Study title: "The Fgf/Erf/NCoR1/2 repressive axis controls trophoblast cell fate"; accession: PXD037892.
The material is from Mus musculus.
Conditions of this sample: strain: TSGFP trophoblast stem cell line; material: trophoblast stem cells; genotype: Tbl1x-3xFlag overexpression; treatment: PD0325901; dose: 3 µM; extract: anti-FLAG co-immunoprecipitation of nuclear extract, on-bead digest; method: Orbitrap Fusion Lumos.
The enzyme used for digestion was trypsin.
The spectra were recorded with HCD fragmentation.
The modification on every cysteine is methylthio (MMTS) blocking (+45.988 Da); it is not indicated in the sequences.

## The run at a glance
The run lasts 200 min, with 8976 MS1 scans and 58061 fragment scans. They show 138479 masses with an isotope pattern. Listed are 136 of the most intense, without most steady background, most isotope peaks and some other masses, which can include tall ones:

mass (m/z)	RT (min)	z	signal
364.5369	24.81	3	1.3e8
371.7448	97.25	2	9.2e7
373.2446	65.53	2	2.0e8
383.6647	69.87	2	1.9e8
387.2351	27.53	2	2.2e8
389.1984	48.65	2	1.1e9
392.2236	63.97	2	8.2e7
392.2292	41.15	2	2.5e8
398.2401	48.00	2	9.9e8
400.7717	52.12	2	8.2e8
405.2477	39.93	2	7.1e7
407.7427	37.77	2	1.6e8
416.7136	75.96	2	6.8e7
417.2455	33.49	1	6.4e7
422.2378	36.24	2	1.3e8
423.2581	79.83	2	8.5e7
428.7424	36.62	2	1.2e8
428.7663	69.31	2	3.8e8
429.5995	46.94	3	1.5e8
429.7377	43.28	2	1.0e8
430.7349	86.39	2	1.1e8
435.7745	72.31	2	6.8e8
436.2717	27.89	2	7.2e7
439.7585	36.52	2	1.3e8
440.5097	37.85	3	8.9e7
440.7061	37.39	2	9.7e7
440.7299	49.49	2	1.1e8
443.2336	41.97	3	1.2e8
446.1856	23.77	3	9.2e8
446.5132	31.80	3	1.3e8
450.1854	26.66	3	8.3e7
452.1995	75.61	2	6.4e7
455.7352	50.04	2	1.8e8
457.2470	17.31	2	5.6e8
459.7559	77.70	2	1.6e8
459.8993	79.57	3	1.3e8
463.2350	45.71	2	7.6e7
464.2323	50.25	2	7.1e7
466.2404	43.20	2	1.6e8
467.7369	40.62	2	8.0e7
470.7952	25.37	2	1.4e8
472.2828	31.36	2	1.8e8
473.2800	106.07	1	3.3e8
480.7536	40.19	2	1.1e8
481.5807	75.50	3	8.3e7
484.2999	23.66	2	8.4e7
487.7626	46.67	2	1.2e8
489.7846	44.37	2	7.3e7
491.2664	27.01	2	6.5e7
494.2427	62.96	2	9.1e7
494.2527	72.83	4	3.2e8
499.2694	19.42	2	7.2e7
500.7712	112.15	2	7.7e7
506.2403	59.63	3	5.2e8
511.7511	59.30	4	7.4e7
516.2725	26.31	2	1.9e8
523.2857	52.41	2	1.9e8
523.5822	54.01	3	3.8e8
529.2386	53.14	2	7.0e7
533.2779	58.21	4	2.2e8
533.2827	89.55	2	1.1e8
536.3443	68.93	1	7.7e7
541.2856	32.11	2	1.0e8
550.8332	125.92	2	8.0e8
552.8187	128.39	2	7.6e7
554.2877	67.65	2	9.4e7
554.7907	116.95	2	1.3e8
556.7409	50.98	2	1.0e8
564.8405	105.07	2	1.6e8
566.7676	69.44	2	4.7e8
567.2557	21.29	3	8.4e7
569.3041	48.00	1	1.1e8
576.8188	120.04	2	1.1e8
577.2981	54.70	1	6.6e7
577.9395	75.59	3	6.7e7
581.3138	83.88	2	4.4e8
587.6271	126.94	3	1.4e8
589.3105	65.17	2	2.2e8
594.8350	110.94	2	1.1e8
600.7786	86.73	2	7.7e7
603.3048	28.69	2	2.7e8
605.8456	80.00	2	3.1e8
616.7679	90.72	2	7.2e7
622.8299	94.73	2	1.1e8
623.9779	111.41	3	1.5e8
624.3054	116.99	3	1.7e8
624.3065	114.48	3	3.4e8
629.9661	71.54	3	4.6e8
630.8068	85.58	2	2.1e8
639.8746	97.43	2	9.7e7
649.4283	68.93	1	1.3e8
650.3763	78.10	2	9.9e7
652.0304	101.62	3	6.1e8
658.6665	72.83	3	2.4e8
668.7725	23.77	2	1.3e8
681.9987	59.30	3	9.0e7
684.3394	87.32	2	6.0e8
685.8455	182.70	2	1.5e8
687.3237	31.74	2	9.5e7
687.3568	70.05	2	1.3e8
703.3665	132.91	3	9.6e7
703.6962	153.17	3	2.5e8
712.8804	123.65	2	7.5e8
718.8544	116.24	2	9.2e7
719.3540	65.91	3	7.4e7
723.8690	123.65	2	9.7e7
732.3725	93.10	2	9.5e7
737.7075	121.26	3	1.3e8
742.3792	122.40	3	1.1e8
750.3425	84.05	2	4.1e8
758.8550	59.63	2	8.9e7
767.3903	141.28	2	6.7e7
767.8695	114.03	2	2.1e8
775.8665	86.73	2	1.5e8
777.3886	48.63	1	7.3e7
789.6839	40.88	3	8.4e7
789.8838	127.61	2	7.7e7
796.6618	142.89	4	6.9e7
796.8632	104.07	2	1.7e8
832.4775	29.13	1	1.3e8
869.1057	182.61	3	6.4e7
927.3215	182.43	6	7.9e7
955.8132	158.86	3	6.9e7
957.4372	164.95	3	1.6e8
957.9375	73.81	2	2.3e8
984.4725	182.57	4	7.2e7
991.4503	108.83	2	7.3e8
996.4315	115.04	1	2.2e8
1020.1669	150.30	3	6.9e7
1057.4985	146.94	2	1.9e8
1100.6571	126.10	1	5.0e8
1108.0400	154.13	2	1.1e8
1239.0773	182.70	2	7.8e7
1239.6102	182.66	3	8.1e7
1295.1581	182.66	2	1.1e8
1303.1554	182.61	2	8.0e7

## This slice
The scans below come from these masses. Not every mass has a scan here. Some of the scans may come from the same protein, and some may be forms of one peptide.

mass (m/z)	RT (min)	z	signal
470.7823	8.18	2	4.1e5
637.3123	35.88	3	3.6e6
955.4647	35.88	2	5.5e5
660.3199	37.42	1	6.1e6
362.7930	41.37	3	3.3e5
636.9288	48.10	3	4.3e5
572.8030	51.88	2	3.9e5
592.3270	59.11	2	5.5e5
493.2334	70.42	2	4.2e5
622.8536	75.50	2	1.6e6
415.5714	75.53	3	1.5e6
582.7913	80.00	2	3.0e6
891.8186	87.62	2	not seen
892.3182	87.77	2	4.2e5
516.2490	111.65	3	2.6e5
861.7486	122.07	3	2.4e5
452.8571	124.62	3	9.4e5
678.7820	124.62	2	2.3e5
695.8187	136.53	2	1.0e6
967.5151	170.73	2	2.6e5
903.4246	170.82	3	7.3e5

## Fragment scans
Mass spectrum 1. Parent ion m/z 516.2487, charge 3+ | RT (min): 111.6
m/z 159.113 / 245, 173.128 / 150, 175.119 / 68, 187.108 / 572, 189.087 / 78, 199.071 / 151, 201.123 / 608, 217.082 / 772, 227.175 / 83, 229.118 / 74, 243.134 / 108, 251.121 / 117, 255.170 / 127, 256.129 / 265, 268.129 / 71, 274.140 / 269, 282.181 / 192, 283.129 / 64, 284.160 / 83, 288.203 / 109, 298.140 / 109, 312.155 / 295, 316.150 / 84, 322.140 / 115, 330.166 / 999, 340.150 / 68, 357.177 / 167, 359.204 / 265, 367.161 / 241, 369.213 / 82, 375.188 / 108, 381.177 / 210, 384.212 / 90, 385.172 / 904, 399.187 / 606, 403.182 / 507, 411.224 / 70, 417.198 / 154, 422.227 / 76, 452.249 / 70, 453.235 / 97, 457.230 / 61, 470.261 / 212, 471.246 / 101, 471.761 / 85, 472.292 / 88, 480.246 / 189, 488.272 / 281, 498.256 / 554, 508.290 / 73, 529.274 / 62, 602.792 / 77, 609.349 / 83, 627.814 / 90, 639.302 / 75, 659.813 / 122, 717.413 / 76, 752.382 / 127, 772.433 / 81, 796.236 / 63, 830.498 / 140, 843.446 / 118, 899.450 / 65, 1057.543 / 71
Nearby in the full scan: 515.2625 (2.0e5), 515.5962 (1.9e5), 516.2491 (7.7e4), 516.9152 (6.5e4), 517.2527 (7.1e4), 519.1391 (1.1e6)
What it could be:
1) DLNM(+15.99)DVSFHLPSR [high, 90%]
Peak annotations: y1 +R (175.119) | y3 +PS (359.204) | y4 +L (472.292) | y5 +H (609.349) | y7 +SF (843.446) | y7++ (422.227) | y8++ +V (471.761) | y9 +D (1057.543) | y9++ (529.274) | y10++ +M(+15.99) (602.792) | y11++ +N (659.813) | b2 +DL (229.118) | y11-CH4SO++ (627.814) | a2 (201.123)

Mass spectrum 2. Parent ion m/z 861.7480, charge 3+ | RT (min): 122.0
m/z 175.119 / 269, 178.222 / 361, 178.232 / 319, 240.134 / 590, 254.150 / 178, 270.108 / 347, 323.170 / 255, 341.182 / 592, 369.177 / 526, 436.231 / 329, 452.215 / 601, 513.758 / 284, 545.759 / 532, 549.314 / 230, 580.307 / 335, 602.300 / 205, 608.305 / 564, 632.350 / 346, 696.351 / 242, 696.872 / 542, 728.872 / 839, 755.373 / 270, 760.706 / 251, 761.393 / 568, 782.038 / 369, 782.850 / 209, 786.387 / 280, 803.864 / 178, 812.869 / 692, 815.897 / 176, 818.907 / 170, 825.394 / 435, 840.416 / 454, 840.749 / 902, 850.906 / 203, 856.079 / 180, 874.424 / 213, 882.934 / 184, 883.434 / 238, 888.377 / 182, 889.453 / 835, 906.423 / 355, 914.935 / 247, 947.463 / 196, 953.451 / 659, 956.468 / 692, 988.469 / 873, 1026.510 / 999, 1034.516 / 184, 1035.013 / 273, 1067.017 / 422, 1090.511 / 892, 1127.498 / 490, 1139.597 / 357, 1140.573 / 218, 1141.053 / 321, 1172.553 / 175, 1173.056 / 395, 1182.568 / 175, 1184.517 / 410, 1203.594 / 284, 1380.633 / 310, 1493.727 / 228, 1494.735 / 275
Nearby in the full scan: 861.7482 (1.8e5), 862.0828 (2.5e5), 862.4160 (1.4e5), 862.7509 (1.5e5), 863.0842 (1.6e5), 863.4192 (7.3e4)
What it could be:
1) (-17.03)-QKPDGVFQEDGPVIHQEM(+15.99)IGGFR [very high, 99%]
Peak annotations: y1 +R (175.119) | y4 +GGF (436.231) | y5 +I (549.314) | y6 +M(+15.99) (696.351) | y7 +E (825.394) | y8 +Q (953.451) | y9 +H (1090.511) | y9++ (545.759) | y10 +I (1203.594) | y10++ (602.300) | y13++ +GPV (728.872) | y14++ +D (786.387) | y15++ +E (850.906) | y16++ +Q (914.935) | y17++ +F (988.469) | y21++ (1172.553) | y21+++ (782.038) | b2 +(-17.03)-QK (240.134) | b4 +PD (452.215) | b6 +GV (608.305) | b7 +F (755.373) | b8 +Q (883.434) | b10 +ED (1127.498) | b11 +G (1184.517) | b13 +PV (1380.633) | b14 +I (1493.727) | b15++ +H (815.897) | y6-CH4SO (632.350) | y7-CH4SO (761.393) | y8-CH4SO (889.453) | y9-CH4SO (1026.510) | y9-CH4SO++ (513.758) | y10-CH4SO (1139.597) | y13-CH4SO++ (696.872) | y15-CH4SO++ (818.907) | y16-CH4SO++ (882.934) | y16-NH3++ (906.423) | y17-CH4SO++ (956.468) | a6 (580.307) | precursor-CH4SO+++ (840.416) | precursor-NH3+++ (856.079) | internal GPV (254.150) | internal PDG (270.108) | internal KPD (341.182) | internal PDGV (369.177) | precursor-CH4SO+++ M+1 (840.749) | y21++ M+1 (1173.056) | b14 M+1 (1494.735)

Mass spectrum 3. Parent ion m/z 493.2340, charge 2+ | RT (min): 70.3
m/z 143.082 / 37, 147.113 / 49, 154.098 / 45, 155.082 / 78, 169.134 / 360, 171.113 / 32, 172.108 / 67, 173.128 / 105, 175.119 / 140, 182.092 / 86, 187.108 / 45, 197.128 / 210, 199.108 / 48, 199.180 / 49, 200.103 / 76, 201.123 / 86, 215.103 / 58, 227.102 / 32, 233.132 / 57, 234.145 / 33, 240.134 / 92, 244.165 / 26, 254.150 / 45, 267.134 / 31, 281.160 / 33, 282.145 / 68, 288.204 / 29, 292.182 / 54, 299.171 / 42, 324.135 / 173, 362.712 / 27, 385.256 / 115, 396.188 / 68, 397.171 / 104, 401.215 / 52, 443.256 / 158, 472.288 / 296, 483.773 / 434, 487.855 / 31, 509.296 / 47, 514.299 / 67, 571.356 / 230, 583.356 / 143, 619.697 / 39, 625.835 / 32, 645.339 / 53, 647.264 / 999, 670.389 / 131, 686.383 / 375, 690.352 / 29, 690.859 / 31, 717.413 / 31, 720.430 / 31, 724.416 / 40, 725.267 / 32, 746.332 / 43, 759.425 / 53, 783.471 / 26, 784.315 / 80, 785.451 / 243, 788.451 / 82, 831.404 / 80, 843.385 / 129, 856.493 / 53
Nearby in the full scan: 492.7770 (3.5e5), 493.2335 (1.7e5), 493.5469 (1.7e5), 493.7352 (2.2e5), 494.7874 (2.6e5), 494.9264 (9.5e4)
What it could be:
1) AAPVPCPER [very high, 99%]
Peak annotations: y1 +R (175.119) | y3 +PE (401.215) | y5 +PC (647.264) | y5++ (324.135) | y6 +V (746.332) | y7 +P (843.385) | b2 +AA (143.082) | b3 +P (240.134)

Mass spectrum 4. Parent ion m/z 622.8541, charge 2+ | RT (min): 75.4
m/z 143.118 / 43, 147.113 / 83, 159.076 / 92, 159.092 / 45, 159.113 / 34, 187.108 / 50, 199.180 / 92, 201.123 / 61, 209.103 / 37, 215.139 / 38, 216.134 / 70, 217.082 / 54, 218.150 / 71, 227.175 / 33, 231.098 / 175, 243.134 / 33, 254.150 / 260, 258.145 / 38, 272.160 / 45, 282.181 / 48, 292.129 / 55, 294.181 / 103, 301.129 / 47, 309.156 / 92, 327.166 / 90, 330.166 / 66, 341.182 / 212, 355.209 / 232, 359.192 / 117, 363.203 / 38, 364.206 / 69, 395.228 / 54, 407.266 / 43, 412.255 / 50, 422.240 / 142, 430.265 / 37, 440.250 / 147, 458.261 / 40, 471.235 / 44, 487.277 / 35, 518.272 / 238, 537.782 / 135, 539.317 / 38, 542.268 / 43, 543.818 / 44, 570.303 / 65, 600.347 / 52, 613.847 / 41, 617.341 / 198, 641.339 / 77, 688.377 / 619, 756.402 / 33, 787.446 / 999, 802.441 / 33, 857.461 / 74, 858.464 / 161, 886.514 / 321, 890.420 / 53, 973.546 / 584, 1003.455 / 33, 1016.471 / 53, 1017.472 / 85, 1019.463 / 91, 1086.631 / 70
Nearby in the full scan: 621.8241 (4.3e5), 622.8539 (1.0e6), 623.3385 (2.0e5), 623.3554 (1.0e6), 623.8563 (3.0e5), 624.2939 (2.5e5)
What it could be:
1) GTLSVVAVYHAK [very high, 99%]
Peak annotations: y1 +K (147.113) | y2 +A (218.150) | y3 +H (355.209) | y4 +Y (518.272) | y5 +V (617.341) | y6 +A (688.377) | y7 +V (787.446) | y8 +V (886.514) | y9 +S (973.546) | y9++ (487.277) | y10 +L (1086.631) | y10++ (543.818) | b2 +GT (159.076) | b3 +L (272.160) | b4 +S (359.192) | b5 +V (458.261) | y2-NH3 (201.123) | b3-H2O (254.150) | b4-H2O (341.182) | b5-H2O (440.250) | b6-H2O (539.317) | a5 (430.265) | precursor-H2O++ (613.847) | internal SV-CO (159.113) | internal SV (187.108) | internal HA (209.103) | internal TL (215.139) | internal YH (301.129) | internal AVYH (471.235)

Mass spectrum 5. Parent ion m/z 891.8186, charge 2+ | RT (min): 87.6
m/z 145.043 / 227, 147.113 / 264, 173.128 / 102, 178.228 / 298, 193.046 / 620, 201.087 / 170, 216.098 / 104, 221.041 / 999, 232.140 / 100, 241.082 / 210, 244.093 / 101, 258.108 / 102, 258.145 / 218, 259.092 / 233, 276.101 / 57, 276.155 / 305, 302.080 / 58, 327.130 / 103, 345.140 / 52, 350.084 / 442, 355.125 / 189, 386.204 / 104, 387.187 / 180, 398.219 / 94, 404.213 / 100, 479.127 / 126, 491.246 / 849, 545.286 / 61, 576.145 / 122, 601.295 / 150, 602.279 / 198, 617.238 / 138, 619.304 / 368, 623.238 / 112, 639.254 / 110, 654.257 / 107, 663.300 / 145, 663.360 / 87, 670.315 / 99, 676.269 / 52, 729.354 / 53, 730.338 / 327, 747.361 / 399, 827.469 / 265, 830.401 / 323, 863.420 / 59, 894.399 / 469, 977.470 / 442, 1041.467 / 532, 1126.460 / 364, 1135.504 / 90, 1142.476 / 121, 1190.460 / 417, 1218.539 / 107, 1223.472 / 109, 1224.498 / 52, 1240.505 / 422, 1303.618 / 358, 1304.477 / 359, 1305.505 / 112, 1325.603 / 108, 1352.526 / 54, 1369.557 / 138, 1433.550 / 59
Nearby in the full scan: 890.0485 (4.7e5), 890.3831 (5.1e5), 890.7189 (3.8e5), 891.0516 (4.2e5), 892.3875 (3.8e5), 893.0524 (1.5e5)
What it could be:
1) CAEENCFM(+15.99)QQSQEK [very high, 99%]
Peak annotations: y1 +K (147.113) | y2 +E (276.155) | y3 +Q (404.213) | y4 +S (491.246) | y5 +Q (619.304) | y6 +Q (747.361) | y7 +M(+15.99) (894.399) | y8 +F (1041.467) | y9 +C (1190.460) | y11 +EN (1433.550) | b2 +CA (221.041) | b3 +E (350.084) | b4 +E (479.127) | y2-H2O (258.145) | y3-H2O (386.204) | y3-NH3 (387.187) | y5-H2O (601.295) | y5-NH3 (602.279) | y6-H2O (729.354) | y6-NH3 (730.338) | y7-CH4SO (830.401) | y8-CH4SO (977.470) | y9-CH4SO (1126.460) | y10-CH4SO (1240.505) | y11-CH4SO (1369.557) | b5-NH3 (576.145) | a2 (193.046) | internal AE (201.087) | internal QS (216.098) | internal EE-H2O (241.082) | internal EN (244.093) | internal QE (258.108) | internal EE (259.092) | internal M(+15.99)Q (276.101) | internal SQE-H2O (327.130) | internal SQE (345.140)

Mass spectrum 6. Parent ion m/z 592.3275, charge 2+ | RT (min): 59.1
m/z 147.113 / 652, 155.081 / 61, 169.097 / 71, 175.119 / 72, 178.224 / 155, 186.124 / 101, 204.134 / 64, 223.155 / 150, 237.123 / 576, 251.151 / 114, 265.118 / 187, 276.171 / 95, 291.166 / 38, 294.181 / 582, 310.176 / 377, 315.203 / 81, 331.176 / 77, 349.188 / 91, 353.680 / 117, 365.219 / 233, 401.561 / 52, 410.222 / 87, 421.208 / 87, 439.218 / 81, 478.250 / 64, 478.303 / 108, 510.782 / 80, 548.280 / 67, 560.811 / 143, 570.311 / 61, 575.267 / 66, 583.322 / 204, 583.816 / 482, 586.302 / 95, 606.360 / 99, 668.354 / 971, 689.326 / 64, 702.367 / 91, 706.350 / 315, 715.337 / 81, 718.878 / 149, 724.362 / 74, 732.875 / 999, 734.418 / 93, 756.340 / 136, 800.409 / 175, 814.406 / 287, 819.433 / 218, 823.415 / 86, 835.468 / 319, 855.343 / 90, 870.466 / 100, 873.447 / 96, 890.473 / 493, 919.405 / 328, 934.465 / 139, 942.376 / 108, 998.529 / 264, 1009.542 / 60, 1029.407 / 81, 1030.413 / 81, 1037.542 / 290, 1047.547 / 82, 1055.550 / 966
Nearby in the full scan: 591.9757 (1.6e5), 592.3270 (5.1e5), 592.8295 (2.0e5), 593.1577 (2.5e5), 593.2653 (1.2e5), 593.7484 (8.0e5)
What it could be:
1) KGYTQQLAFK [very high, 99%]
Peak annotations: y1 +K (147.113) | y2 +F (294.181) | y3 +A (365.219) | y4 +L (478.303) | y5 +Q (606.360) | y6 +Q (734.418) | y7 +T (835.468) | y8 +Y (998.529) | y9 +G (1055.550) | b2 +KG (186.124) | b3 +Y (349.188) | b6 +TQQ (706.350) | b6++ (353.680) | b7 +L (819.433) | b7++ (410.222) | b8 +A (890.473) | b9 +F (1037.542) | y2-H2O (276.171) | b2-NH3 (169.097) | b3-H2O (331.176) | b6-NH3 (689.326) | b8-NH3 (873.447) | a9 (1009.542) | precursor-H2O++ (583.322) | precursor-NH3++ (583.816) | internal YT-CO (237.123) | internal YT (265.118)

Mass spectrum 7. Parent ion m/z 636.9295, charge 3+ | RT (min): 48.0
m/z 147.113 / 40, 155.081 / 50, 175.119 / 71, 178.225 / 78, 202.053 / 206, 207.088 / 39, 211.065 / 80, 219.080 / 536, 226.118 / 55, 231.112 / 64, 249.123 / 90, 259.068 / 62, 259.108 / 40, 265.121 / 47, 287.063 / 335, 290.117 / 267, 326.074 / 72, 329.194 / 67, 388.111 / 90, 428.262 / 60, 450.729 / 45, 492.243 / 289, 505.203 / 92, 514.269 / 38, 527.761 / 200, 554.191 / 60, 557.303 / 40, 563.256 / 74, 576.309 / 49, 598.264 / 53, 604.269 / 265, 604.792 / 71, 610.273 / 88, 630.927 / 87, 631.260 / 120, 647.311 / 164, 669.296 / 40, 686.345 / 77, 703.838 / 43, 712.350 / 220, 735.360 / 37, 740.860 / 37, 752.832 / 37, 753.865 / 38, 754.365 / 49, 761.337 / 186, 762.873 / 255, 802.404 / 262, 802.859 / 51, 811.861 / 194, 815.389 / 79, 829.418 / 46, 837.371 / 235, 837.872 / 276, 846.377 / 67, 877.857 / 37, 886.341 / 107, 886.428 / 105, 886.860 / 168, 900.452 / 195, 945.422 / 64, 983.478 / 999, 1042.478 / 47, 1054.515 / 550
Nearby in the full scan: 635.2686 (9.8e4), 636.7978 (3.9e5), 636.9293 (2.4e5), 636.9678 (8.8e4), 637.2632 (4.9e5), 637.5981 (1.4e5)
What it could be:
1) HCTPSPDRS(+79.97)PELSSNR [very high, 99%]
Peak annotations: y1 +R (175.119) | y5 (576.309) | y7 +PE (802.404) | y9++ +RS(+79.97) (563.256) | y11++ +PD (669.296) | y13++ +PS (761.337) | y14++ +T (811.861) | b2 +HC (287.063) | b3 +T (388.111) | b9++ (554.191) | y9-H3PO4++ (514.269) | y13-H3PO4++ (712.350) | y14-H3PO4++ (762.873) | y14-H2O++ (802.859) | y15-H3PO4++ (837.371) | b9-H3PO4++ (505.203) | a2 (259.068) | precursor-H3PO4+++ (604.269) | precursor-H2O+++ (630.927) | precursor-NH3+++ (631.260) | y15-H3PO4++ M+1 (837.872)

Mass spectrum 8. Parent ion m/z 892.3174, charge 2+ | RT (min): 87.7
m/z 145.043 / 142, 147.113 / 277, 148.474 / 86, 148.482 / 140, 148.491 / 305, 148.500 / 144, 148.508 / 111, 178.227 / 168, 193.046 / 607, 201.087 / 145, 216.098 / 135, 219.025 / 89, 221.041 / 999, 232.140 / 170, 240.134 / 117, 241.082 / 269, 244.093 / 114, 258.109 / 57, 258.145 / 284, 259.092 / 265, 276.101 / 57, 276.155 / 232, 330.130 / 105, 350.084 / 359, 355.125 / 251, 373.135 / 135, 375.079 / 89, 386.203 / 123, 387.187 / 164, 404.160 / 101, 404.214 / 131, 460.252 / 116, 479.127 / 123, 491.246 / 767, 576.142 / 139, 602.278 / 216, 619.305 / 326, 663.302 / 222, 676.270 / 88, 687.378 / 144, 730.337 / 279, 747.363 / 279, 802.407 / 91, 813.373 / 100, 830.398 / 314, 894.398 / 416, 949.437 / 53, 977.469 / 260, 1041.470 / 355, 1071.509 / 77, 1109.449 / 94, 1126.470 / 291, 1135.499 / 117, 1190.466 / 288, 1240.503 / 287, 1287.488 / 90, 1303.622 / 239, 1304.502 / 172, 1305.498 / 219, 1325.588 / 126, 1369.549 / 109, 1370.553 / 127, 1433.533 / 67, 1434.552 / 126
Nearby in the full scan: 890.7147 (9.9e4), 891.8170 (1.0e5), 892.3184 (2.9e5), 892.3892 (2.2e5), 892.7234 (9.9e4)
What it could be:
1) CAEENCFM(+15.99)QQSQEK as its M+1 isotope [very high, 99%]
Peak annotations: y1 +K (147.113) | y2 +E (276.155) | y3 +Q (404.214) | y4 +S (491.246) | y5 +Q (619.305) | y6 +Q (747.363) | y7 +M(+15.99) (894.398) | y8 +F (1041.470) | y9 +C (1190.466) | y10 +N (1304.502) | b2 +CA (221.041) | b3 +E (350.084) | b4 +E (479.127) | y2-H2O (258.145) | y3-H2O (386.203) | y3-NH3 (387.187) | y5-NH3 (602.278) | y6-NH3 (730.337) | y7-CH4SO (830.398) | y8-CH4SO (977.469) | y9-CH4SO (1126.470) | y10-CH4SO (1240.503) | y10-NH3 (1287.488) | y11-CH4SO (1369.549) | b5-NH3 (576.142) | a2 (193.046) | internal AE (201.087) | internal QS (216.098) | internal EE-H2O (241.082) | internal EN (244.093) | internal QE (258.109) | internal EE (259.092) | internal M(+15.99)Q (276.101) | internal AEE (330.130) | internal EEN-H2O (355.125) | internal EEN (373.135) | internal M(+15.99)QQ (404.160) | y10 M+1 (1305.498) | y11-CH4SO M+1 (1370.553)

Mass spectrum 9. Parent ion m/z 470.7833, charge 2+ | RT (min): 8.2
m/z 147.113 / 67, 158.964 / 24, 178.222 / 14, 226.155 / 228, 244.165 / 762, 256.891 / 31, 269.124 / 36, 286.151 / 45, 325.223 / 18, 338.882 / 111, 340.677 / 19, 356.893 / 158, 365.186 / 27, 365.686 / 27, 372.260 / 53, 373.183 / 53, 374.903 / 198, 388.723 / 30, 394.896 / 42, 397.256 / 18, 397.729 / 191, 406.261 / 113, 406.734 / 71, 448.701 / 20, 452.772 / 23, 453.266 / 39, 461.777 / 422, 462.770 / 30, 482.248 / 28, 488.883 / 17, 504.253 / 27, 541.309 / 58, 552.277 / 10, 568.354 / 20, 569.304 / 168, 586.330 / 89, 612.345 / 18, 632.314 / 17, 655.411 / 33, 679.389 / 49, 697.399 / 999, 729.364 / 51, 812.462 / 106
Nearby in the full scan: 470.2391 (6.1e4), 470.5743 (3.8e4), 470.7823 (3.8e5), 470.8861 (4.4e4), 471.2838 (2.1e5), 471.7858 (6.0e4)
What it could be:
1) ERSPVKPK [very high, 99%]
Peak annotations: y1 +K (147.113) | y2 +P (244.165) | y3 +K (372.260) | y6 +SPV (655.411) | y7++ +R (406.261) | b2 +ER (286.151) | b3 +S (373.183) | b5 +PV (569.304) | b6 +K (697.399) | b7++ +P (397.729) | y2-H2O (226.155) | y7-H2O++ (397.256) | b2-NH3 (269.124) | b5-NH3 (552.277) | b6-H2O (679.389) | b7-H2O++ (388.723) | a5 (541.309) | precursor-H2O++ (461.777) | internal PVK (325.223)
Apparently also in the isolation window: TRHSPTPQQSNR (3+, m/z 470.24): b4 (482.248) | y4 (504.253) | y5 (632.314) | y6 (729.364)

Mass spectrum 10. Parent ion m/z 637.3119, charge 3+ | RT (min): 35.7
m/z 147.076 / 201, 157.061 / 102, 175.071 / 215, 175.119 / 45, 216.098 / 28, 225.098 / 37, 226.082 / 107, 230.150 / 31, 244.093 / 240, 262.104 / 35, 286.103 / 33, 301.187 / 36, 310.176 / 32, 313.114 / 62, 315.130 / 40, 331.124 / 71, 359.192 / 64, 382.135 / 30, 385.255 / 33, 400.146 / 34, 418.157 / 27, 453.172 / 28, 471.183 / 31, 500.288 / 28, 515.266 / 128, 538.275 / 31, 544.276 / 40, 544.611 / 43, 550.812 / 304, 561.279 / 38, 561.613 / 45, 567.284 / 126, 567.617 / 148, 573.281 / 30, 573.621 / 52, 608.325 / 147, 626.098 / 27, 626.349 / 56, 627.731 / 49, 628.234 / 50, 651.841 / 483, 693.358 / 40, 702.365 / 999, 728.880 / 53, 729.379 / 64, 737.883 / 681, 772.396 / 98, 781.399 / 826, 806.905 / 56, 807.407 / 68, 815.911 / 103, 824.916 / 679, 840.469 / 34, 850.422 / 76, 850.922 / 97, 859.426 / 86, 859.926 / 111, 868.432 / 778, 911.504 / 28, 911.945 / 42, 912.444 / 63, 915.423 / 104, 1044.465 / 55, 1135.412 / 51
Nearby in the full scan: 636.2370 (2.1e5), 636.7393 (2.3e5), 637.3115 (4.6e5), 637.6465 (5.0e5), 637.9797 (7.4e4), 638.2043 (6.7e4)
What it could be:
1) SSSSSATSDTAASTQRPLR [very high, 99%]
Peak annotations: y1 +R (175.119) | y3 +PL (385.255) | y9++ (500.288) | y10++ +T (550.812) | y11++ +D (608.325) | y12++ +S (651.841) | y13++ +T (702.365) | y14++ +A (737.883) | y15++ +S (781.399) | y16++ +S (824.916) | y17++ +S (868.432) | y18++ +S (911.945) | b2 +SS (175.071) | b3 +S (262.104) | y7-NH3 (840.469) | y8-NH3 (911.504) | y13-H2O++ (693.358) | y14-H2O++ (728.880) | y15-H2O++ (772.396) | y16-H2O++ (815.911) | y17-H2O++ (859.426) | y17-NH3++ (859.926) | b2-H2O (157.061) | b3-H2O (244.093) | b4-H2O (331.124) | b5-H2O (418.157) | a2 (147.076) | y14-H2O++ M+1 (729.379) | y18++ M+1 (912.444)

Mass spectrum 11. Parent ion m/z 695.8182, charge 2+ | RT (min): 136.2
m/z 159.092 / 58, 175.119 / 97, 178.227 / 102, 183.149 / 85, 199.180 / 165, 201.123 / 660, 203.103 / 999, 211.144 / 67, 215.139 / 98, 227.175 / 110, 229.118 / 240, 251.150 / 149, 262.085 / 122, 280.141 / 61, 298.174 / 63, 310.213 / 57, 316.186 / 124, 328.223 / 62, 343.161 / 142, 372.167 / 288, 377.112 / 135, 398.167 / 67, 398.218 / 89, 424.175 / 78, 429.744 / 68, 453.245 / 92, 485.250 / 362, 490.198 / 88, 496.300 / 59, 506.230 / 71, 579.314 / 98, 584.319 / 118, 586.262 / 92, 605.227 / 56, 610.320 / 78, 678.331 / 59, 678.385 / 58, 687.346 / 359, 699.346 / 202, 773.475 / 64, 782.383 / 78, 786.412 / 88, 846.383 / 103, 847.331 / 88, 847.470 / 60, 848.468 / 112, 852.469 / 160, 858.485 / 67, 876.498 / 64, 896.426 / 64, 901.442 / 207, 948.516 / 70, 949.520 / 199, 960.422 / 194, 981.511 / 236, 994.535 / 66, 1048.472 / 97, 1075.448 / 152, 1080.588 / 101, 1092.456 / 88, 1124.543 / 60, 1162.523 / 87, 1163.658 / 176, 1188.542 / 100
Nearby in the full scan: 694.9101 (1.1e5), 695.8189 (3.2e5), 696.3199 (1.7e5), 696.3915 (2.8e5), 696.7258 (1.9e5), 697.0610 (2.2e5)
Compared with scan 1, the neutral mass is about 156.10 Da lighter. The peaks in common include that scan's b2. Shifted by that mass: scan 1's y3 to 203.103 (y2 here), y4 to 316.186 (y3 here), y5 to 453.245 (y4 here), y7 to 687.346 (y6 here), y9 to 901.442 (y8 here).
What it could be:
1) DLNM(+15.99)DVSFHLPS [very high, 99%]
Peak annotations: y2 +PS (203.103) | y3 +L (316.186) | y4 +H (453.245) | y6 +SF (687.346) | y7 +V (786.412) | y8 +D (901.442) | y9 +M(+15.99) (1048.472) | y10 +N (1162.523) | b2 +DL (229.118) | b3 +N (343.161) | b4 +M(+15.99) (490.198) | b5 +D (605.227) | b9 (1075.448) | b10 +L (1188.542) | y3-H2O (298.174) | b10-CH4SO (1124.543) | b10-NH3++ (586.262) | a2 (201.123) | internal LP-CO (183.149) | internal LP (211.144) | internal HL (251.150) | internal NM(+15.99) (262.085) | internal SFH (372.167) | internal NM(+15.99)D (377.112) | internal FHL (398.218) | internal SFHL (485.250)

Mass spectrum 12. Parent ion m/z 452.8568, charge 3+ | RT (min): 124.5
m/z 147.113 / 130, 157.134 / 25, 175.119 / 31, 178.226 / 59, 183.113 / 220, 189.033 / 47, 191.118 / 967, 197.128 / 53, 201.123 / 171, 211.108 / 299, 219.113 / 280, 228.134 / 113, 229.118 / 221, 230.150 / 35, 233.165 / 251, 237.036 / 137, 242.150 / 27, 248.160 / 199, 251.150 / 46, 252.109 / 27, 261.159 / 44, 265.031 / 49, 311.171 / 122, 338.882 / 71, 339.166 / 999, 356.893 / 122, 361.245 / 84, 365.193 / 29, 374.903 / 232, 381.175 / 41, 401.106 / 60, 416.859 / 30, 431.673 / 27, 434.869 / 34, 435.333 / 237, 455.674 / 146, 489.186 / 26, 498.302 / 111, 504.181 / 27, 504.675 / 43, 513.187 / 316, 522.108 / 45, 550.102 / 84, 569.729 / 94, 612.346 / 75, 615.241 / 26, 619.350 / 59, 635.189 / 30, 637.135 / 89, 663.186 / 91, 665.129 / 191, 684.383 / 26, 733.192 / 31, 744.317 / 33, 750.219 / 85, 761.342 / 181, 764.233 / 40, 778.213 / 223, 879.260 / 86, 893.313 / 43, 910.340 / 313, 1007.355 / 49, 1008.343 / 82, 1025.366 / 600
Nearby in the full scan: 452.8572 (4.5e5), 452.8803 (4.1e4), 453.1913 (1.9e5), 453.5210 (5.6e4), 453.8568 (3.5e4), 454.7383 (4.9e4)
What it could be:
1) AFIDCCNHITK [very high, 99%]
Peak annotations: y1 +K (147.113) | y2 +T (248.160) | y3 +I (361.245) | y4 +H (498.302) | y5 +N (612.346) | y6 +C (761.342) | y6++ (381.175) | y7 +C (910.340) | y7++ (455.674) | y8 +D (1025.366) | y8++ (513.187) | y9++ +I (569.729) | b2 +AF (219.113) | y2-H2O (230.150) | y6-NH3 (744.317) | y7-NH3 (893.313) | y8-H2O (1007.355) | y8-NH3 (1008.343) | y8-H2O++ (504.181) | y8-NH3++ (504.675) | a2 (191.118) | internal ID-CO (201.123) | internal ID (229.118) | internal FI-CO (233.165) | internal DC-CO (237.036) | internal HI (251.150) | internal NH (252.109) | internal FI (261.159) | internal DC (265.031) | internal NHI (365.193) | internal CNH (401.106) | internal CCNH (550.102)

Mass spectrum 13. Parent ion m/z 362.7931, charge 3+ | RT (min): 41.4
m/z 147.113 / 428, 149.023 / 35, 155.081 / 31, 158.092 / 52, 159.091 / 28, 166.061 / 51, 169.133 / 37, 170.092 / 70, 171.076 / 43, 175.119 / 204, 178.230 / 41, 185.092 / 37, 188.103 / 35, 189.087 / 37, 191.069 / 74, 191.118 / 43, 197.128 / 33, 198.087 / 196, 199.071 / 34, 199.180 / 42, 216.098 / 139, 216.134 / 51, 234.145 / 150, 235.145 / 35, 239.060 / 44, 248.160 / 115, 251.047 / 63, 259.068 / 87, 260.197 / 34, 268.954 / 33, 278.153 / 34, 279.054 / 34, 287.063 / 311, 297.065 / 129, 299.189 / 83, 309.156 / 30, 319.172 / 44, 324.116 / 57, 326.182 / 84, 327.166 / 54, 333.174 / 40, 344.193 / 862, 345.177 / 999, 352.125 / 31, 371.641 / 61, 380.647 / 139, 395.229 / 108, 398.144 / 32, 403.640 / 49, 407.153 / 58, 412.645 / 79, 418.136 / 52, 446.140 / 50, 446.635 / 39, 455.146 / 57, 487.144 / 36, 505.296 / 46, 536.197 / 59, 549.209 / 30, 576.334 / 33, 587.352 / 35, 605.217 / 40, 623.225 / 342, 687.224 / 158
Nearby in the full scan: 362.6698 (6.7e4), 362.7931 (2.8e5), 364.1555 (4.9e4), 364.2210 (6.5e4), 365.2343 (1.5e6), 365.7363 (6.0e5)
What it could be:
1) LCHSEM(+15.99)CR [high, 90%]
Peak annotations: y1 +R (175.119) | y2 +C (324.116) | y5 +SEM(+15.99) (687.224) | y6++ +H (412.645) | y7++ +C (487.144) | y1-NH3 (158.092) | y3-CH4SO (407.153) | y4-CH4SO (536.197) | y5-CH4SO (623.225) | y6-CH4SO++ (380.647) | y6-H2O++ (403.640) | y7-CH4SO++ (455.146)

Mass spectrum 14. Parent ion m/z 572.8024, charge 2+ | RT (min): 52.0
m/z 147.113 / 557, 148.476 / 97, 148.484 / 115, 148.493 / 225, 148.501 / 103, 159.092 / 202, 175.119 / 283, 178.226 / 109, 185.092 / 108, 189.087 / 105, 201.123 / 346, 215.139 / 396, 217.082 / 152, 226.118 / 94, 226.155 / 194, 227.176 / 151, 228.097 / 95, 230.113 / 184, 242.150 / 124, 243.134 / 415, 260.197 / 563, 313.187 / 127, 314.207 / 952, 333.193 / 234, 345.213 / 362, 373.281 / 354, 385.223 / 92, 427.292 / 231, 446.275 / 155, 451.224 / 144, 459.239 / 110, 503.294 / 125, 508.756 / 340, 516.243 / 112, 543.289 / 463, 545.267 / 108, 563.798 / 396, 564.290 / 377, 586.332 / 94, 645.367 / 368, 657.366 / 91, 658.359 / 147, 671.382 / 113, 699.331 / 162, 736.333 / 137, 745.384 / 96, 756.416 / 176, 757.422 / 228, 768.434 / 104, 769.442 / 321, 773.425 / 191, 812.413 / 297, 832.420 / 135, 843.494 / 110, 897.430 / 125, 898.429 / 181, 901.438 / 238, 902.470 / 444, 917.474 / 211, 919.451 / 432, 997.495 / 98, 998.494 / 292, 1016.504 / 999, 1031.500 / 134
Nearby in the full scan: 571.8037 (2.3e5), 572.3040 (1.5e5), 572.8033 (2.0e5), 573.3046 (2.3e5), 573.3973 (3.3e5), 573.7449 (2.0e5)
What it could be:
1) KPSSSPDLWK [very high, 99%]
Peak annotations: y1 +K (147.113) | y2 +W (333.193) | y3 +L (446.275) | y5 +PD (658.359) | y6 +S (745.384) | y7 +S (832.420) | y8 +S (919.451) | y9 +P (1016.504) | y9++ (508.756) | b2 +KP (226.155) | b3 +S (313.187) | b7 (699.331) | b8 +L (812.413) | b9 +W (998.494) | y4-H2O (543.289) | y8-H2O (901.438) | y8-H2O++ (451.224) | precursor-H2O++ (563.798) | precursor-NH3++ (564.290) | immonium W (159.092)

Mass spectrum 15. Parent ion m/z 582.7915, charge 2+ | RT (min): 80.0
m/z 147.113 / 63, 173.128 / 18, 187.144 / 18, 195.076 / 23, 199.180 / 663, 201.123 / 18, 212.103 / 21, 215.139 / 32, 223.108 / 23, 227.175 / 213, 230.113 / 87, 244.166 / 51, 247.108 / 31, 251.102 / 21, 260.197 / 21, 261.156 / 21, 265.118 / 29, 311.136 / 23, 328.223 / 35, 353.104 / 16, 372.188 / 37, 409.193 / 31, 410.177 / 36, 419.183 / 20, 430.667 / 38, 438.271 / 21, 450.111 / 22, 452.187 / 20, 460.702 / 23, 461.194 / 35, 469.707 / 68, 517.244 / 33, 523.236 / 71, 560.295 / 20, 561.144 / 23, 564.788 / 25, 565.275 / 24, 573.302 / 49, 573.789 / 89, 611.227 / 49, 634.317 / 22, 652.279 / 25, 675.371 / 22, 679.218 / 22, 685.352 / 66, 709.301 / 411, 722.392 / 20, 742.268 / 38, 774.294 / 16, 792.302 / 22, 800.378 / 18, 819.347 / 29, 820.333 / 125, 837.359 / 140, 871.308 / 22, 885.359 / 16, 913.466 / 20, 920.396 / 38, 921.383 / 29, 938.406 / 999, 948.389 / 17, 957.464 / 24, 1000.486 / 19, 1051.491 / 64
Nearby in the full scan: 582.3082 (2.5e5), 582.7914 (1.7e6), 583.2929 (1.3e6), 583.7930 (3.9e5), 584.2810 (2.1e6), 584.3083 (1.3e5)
What it could be:
1) LITQGENCIK [very high, 99%]
Peak annotations: y1 +K (147.113) | y2 +I (260.197) | y3 +C (409.193) | y4 +N (523.236) | y5 +E (652.279) | y6 +G (709.301) | y7 +Q (837.359) | y7++ (419.183) | y8 +T (938.406) | y8++ (469.707) | y9 +I (1051.491) | b2 +LI (227.175) | b3 +T (328.223) | y7-H2O (819.347) | y7-NH3 (820.333) | y7-H2O++ (410.177) | y8-H2O (920.396) | y8-NH3 (921.383) | y8-H2O++ (460.702) | y8-NH3++ (461.194) | y9-H2O++ (517.244) | b4-H2O (438.271) | a2 (199.180) | precursor-H2O++ (573.789) | internal IT-CO (187.144) | internal TQ-H2O (212.103) | internal IT (215.139) | internal TQ (230.113) | internal GENC (450.111)

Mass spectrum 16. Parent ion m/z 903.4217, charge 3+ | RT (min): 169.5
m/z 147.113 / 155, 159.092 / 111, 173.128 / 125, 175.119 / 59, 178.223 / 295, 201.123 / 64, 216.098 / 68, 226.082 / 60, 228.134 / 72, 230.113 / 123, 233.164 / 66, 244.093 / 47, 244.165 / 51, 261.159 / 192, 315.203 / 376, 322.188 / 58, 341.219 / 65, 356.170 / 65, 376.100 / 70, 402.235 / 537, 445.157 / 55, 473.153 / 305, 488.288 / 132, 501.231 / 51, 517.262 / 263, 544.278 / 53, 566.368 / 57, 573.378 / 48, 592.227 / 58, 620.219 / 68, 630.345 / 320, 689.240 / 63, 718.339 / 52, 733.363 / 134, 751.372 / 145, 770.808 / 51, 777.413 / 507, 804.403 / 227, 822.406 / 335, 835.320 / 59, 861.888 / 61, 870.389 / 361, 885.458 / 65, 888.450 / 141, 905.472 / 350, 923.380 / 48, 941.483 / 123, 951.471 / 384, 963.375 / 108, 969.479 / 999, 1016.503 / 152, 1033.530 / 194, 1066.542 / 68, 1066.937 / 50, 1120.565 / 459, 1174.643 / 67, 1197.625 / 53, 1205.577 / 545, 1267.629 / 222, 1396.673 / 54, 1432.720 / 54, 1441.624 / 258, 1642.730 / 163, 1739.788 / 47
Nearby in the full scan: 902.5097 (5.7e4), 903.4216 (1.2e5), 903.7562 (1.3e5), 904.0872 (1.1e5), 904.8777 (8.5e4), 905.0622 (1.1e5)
What it could be:
1) ENTGVLHAFPPCEFSQQFLDSPAK [very high, 99%]
Peak annotations: y1 +K (147.113) | y3 +PA (315.203) | y4 +S (402.235) | y5 +D (517.262) | y6 +L (630.345) | y7 +F (777.413) | y8 +Q (905.472) | y9 +Q (1033.530) | y10 +S (1120.565) | y11 +F (1267.629) | y12 +E (1396.673) | y14 +PC (1642.730) | y15 +P (1739.788) | y15++ (870.389) | b2 +EN (244.093) | b5 +TGV (501.231) | b7 +LH (751.372) | b8 +A (822.406) | b9 +F (969.479) | b13 (1441.624) | y2-NH3 (201.123) | y8-NH3 (888.450) | y9-NH3 (1016.503) | b2-H2O (226.082) | b7-H2O (733.363) | b8-H2O (804.403) | b9-H2O (951.471) | a2 (216.098) | a9 (941.483) | internal FL-CO (233.164) | internal FL (261.159) | internal LHA (322.188) | internal HAF (356.170) | internal PCE (376.100) | internal PPCE (473.153) | internal PPCEF (620.219)

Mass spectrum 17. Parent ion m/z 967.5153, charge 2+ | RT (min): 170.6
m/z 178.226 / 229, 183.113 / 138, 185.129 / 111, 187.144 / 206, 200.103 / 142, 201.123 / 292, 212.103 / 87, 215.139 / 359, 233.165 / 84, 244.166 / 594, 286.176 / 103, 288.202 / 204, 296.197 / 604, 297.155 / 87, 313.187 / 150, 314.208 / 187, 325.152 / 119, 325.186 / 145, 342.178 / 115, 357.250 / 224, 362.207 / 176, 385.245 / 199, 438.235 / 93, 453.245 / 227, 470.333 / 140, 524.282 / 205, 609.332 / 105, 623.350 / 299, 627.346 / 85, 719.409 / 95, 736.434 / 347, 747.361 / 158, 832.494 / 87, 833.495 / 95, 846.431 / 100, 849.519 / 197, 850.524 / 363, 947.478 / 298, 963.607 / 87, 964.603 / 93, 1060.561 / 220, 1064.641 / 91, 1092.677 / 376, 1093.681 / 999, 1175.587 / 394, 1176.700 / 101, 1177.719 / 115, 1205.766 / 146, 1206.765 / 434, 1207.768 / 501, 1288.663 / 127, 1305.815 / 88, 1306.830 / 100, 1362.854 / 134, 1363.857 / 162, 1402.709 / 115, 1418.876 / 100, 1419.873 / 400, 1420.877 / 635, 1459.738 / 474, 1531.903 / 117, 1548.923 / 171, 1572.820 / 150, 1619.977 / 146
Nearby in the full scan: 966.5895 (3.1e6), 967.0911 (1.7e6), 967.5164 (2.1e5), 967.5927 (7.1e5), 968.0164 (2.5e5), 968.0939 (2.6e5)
What it could be:
1) TLFLGNLDITVTENDLR [very high, 99%]
Peak annotations: y2 +LR (288.202) | y6 (747.361) | y7 +V (846.431) | y8 +T (947.478) | y9 +I (1060.561) | y10 +D (1175.587) | y11 +L (1288.663) | y12 +N (1402.709) | y13 +G (1459.738) | y14 +L (1572.820) | b2 +TL (215.139) | b3 +F (362.207) | a2 (187.144)
Apparently also in the isolation window: VTIAQGGVLPNIQAVLLPK (2+, m/z 966.09): b2 (201.123) | y2 (244.166) | b3 (314.208) | y3 (357.250) | b4 (385.245) | y4 (470.333) | b7 (627.346) | y10 (1092.677) | y11 (1205.766) | y14 (1418.876)

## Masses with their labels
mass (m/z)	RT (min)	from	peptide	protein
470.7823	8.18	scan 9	ERSPVKPK	Rbm15
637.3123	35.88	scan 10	SSSSSATSDTAASTQRPLR	Rbm15
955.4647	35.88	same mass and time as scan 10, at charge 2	SSSSSATSDTAASTQRPLR	Rbm15
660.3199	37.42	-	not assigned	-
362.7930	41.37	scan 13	LCHSEM(+15.99)CR	C3
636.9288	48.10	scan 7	HCTPSPDRS(+79.97)PELSSNR	Rbm15
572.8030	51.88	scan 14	KPSSSPDLWK	Champ1
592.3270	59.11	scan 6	KGYTQQLAFK	C3
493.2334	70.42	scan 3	AAPVPCPER	Champ1
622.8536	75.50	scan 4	GTLSVVAVYHAK	C3
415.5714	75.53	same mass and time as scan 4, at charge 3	GTLSVVAVYHAK	C3
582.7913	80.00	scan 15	LITQGENCIK	C3
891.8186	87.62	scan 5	CAEENCFM(+15.99)QQSQEK	C3
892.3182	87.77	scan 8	CAEENCFM(+15.99)QQSQEK as its M+1 isotope	C3
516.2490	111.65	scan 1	DLNM(+15.99)DVSFHLPSR	C3
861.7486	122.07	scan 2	(-17.03)-QKPDGVFQEDGPVIHQEM(+15.99)IGGFR	C3
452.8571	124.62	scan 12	AFIDCCNHITK	C3
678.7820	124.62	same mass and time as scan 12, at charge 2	AFIDCCNHITK	C3
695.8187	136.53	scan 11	DLNM(+15.99)DVSFHLPS	C3
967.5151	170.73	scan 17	TLFLGNLDITVTENDLR	Rbm15
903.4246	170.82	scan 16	ENTGVLHAFPPCEFSQQFLDSPAK	Rbm15

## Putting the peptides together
- Scans 1, 2, 4, 5, 6, 8, 11, 12, 13 and 15: 9 peptides of Complement C3 (C3, P01027). These scans cover residues 713-733, 1051-1060, 1112-1134, 1291-1303, 1340-1351 and 1505-1526 of its 1663 residues.
- Scans 3 and 14: 2 peptides of Chromosome alignment-maintaining phosphoprotein 1 (Champ1, Q8K327). These scans cover residues 178-186 and 430-439 of its 802 residues.
- Scans 7, 9, 10, 16 and 17: 5 peptides of RNA-binding protein 15 (Rbm15, Q0VBL3). These scans cover residues 49-56, 374-390, 666-681, 872-890 and 916-939 of its 962 residues.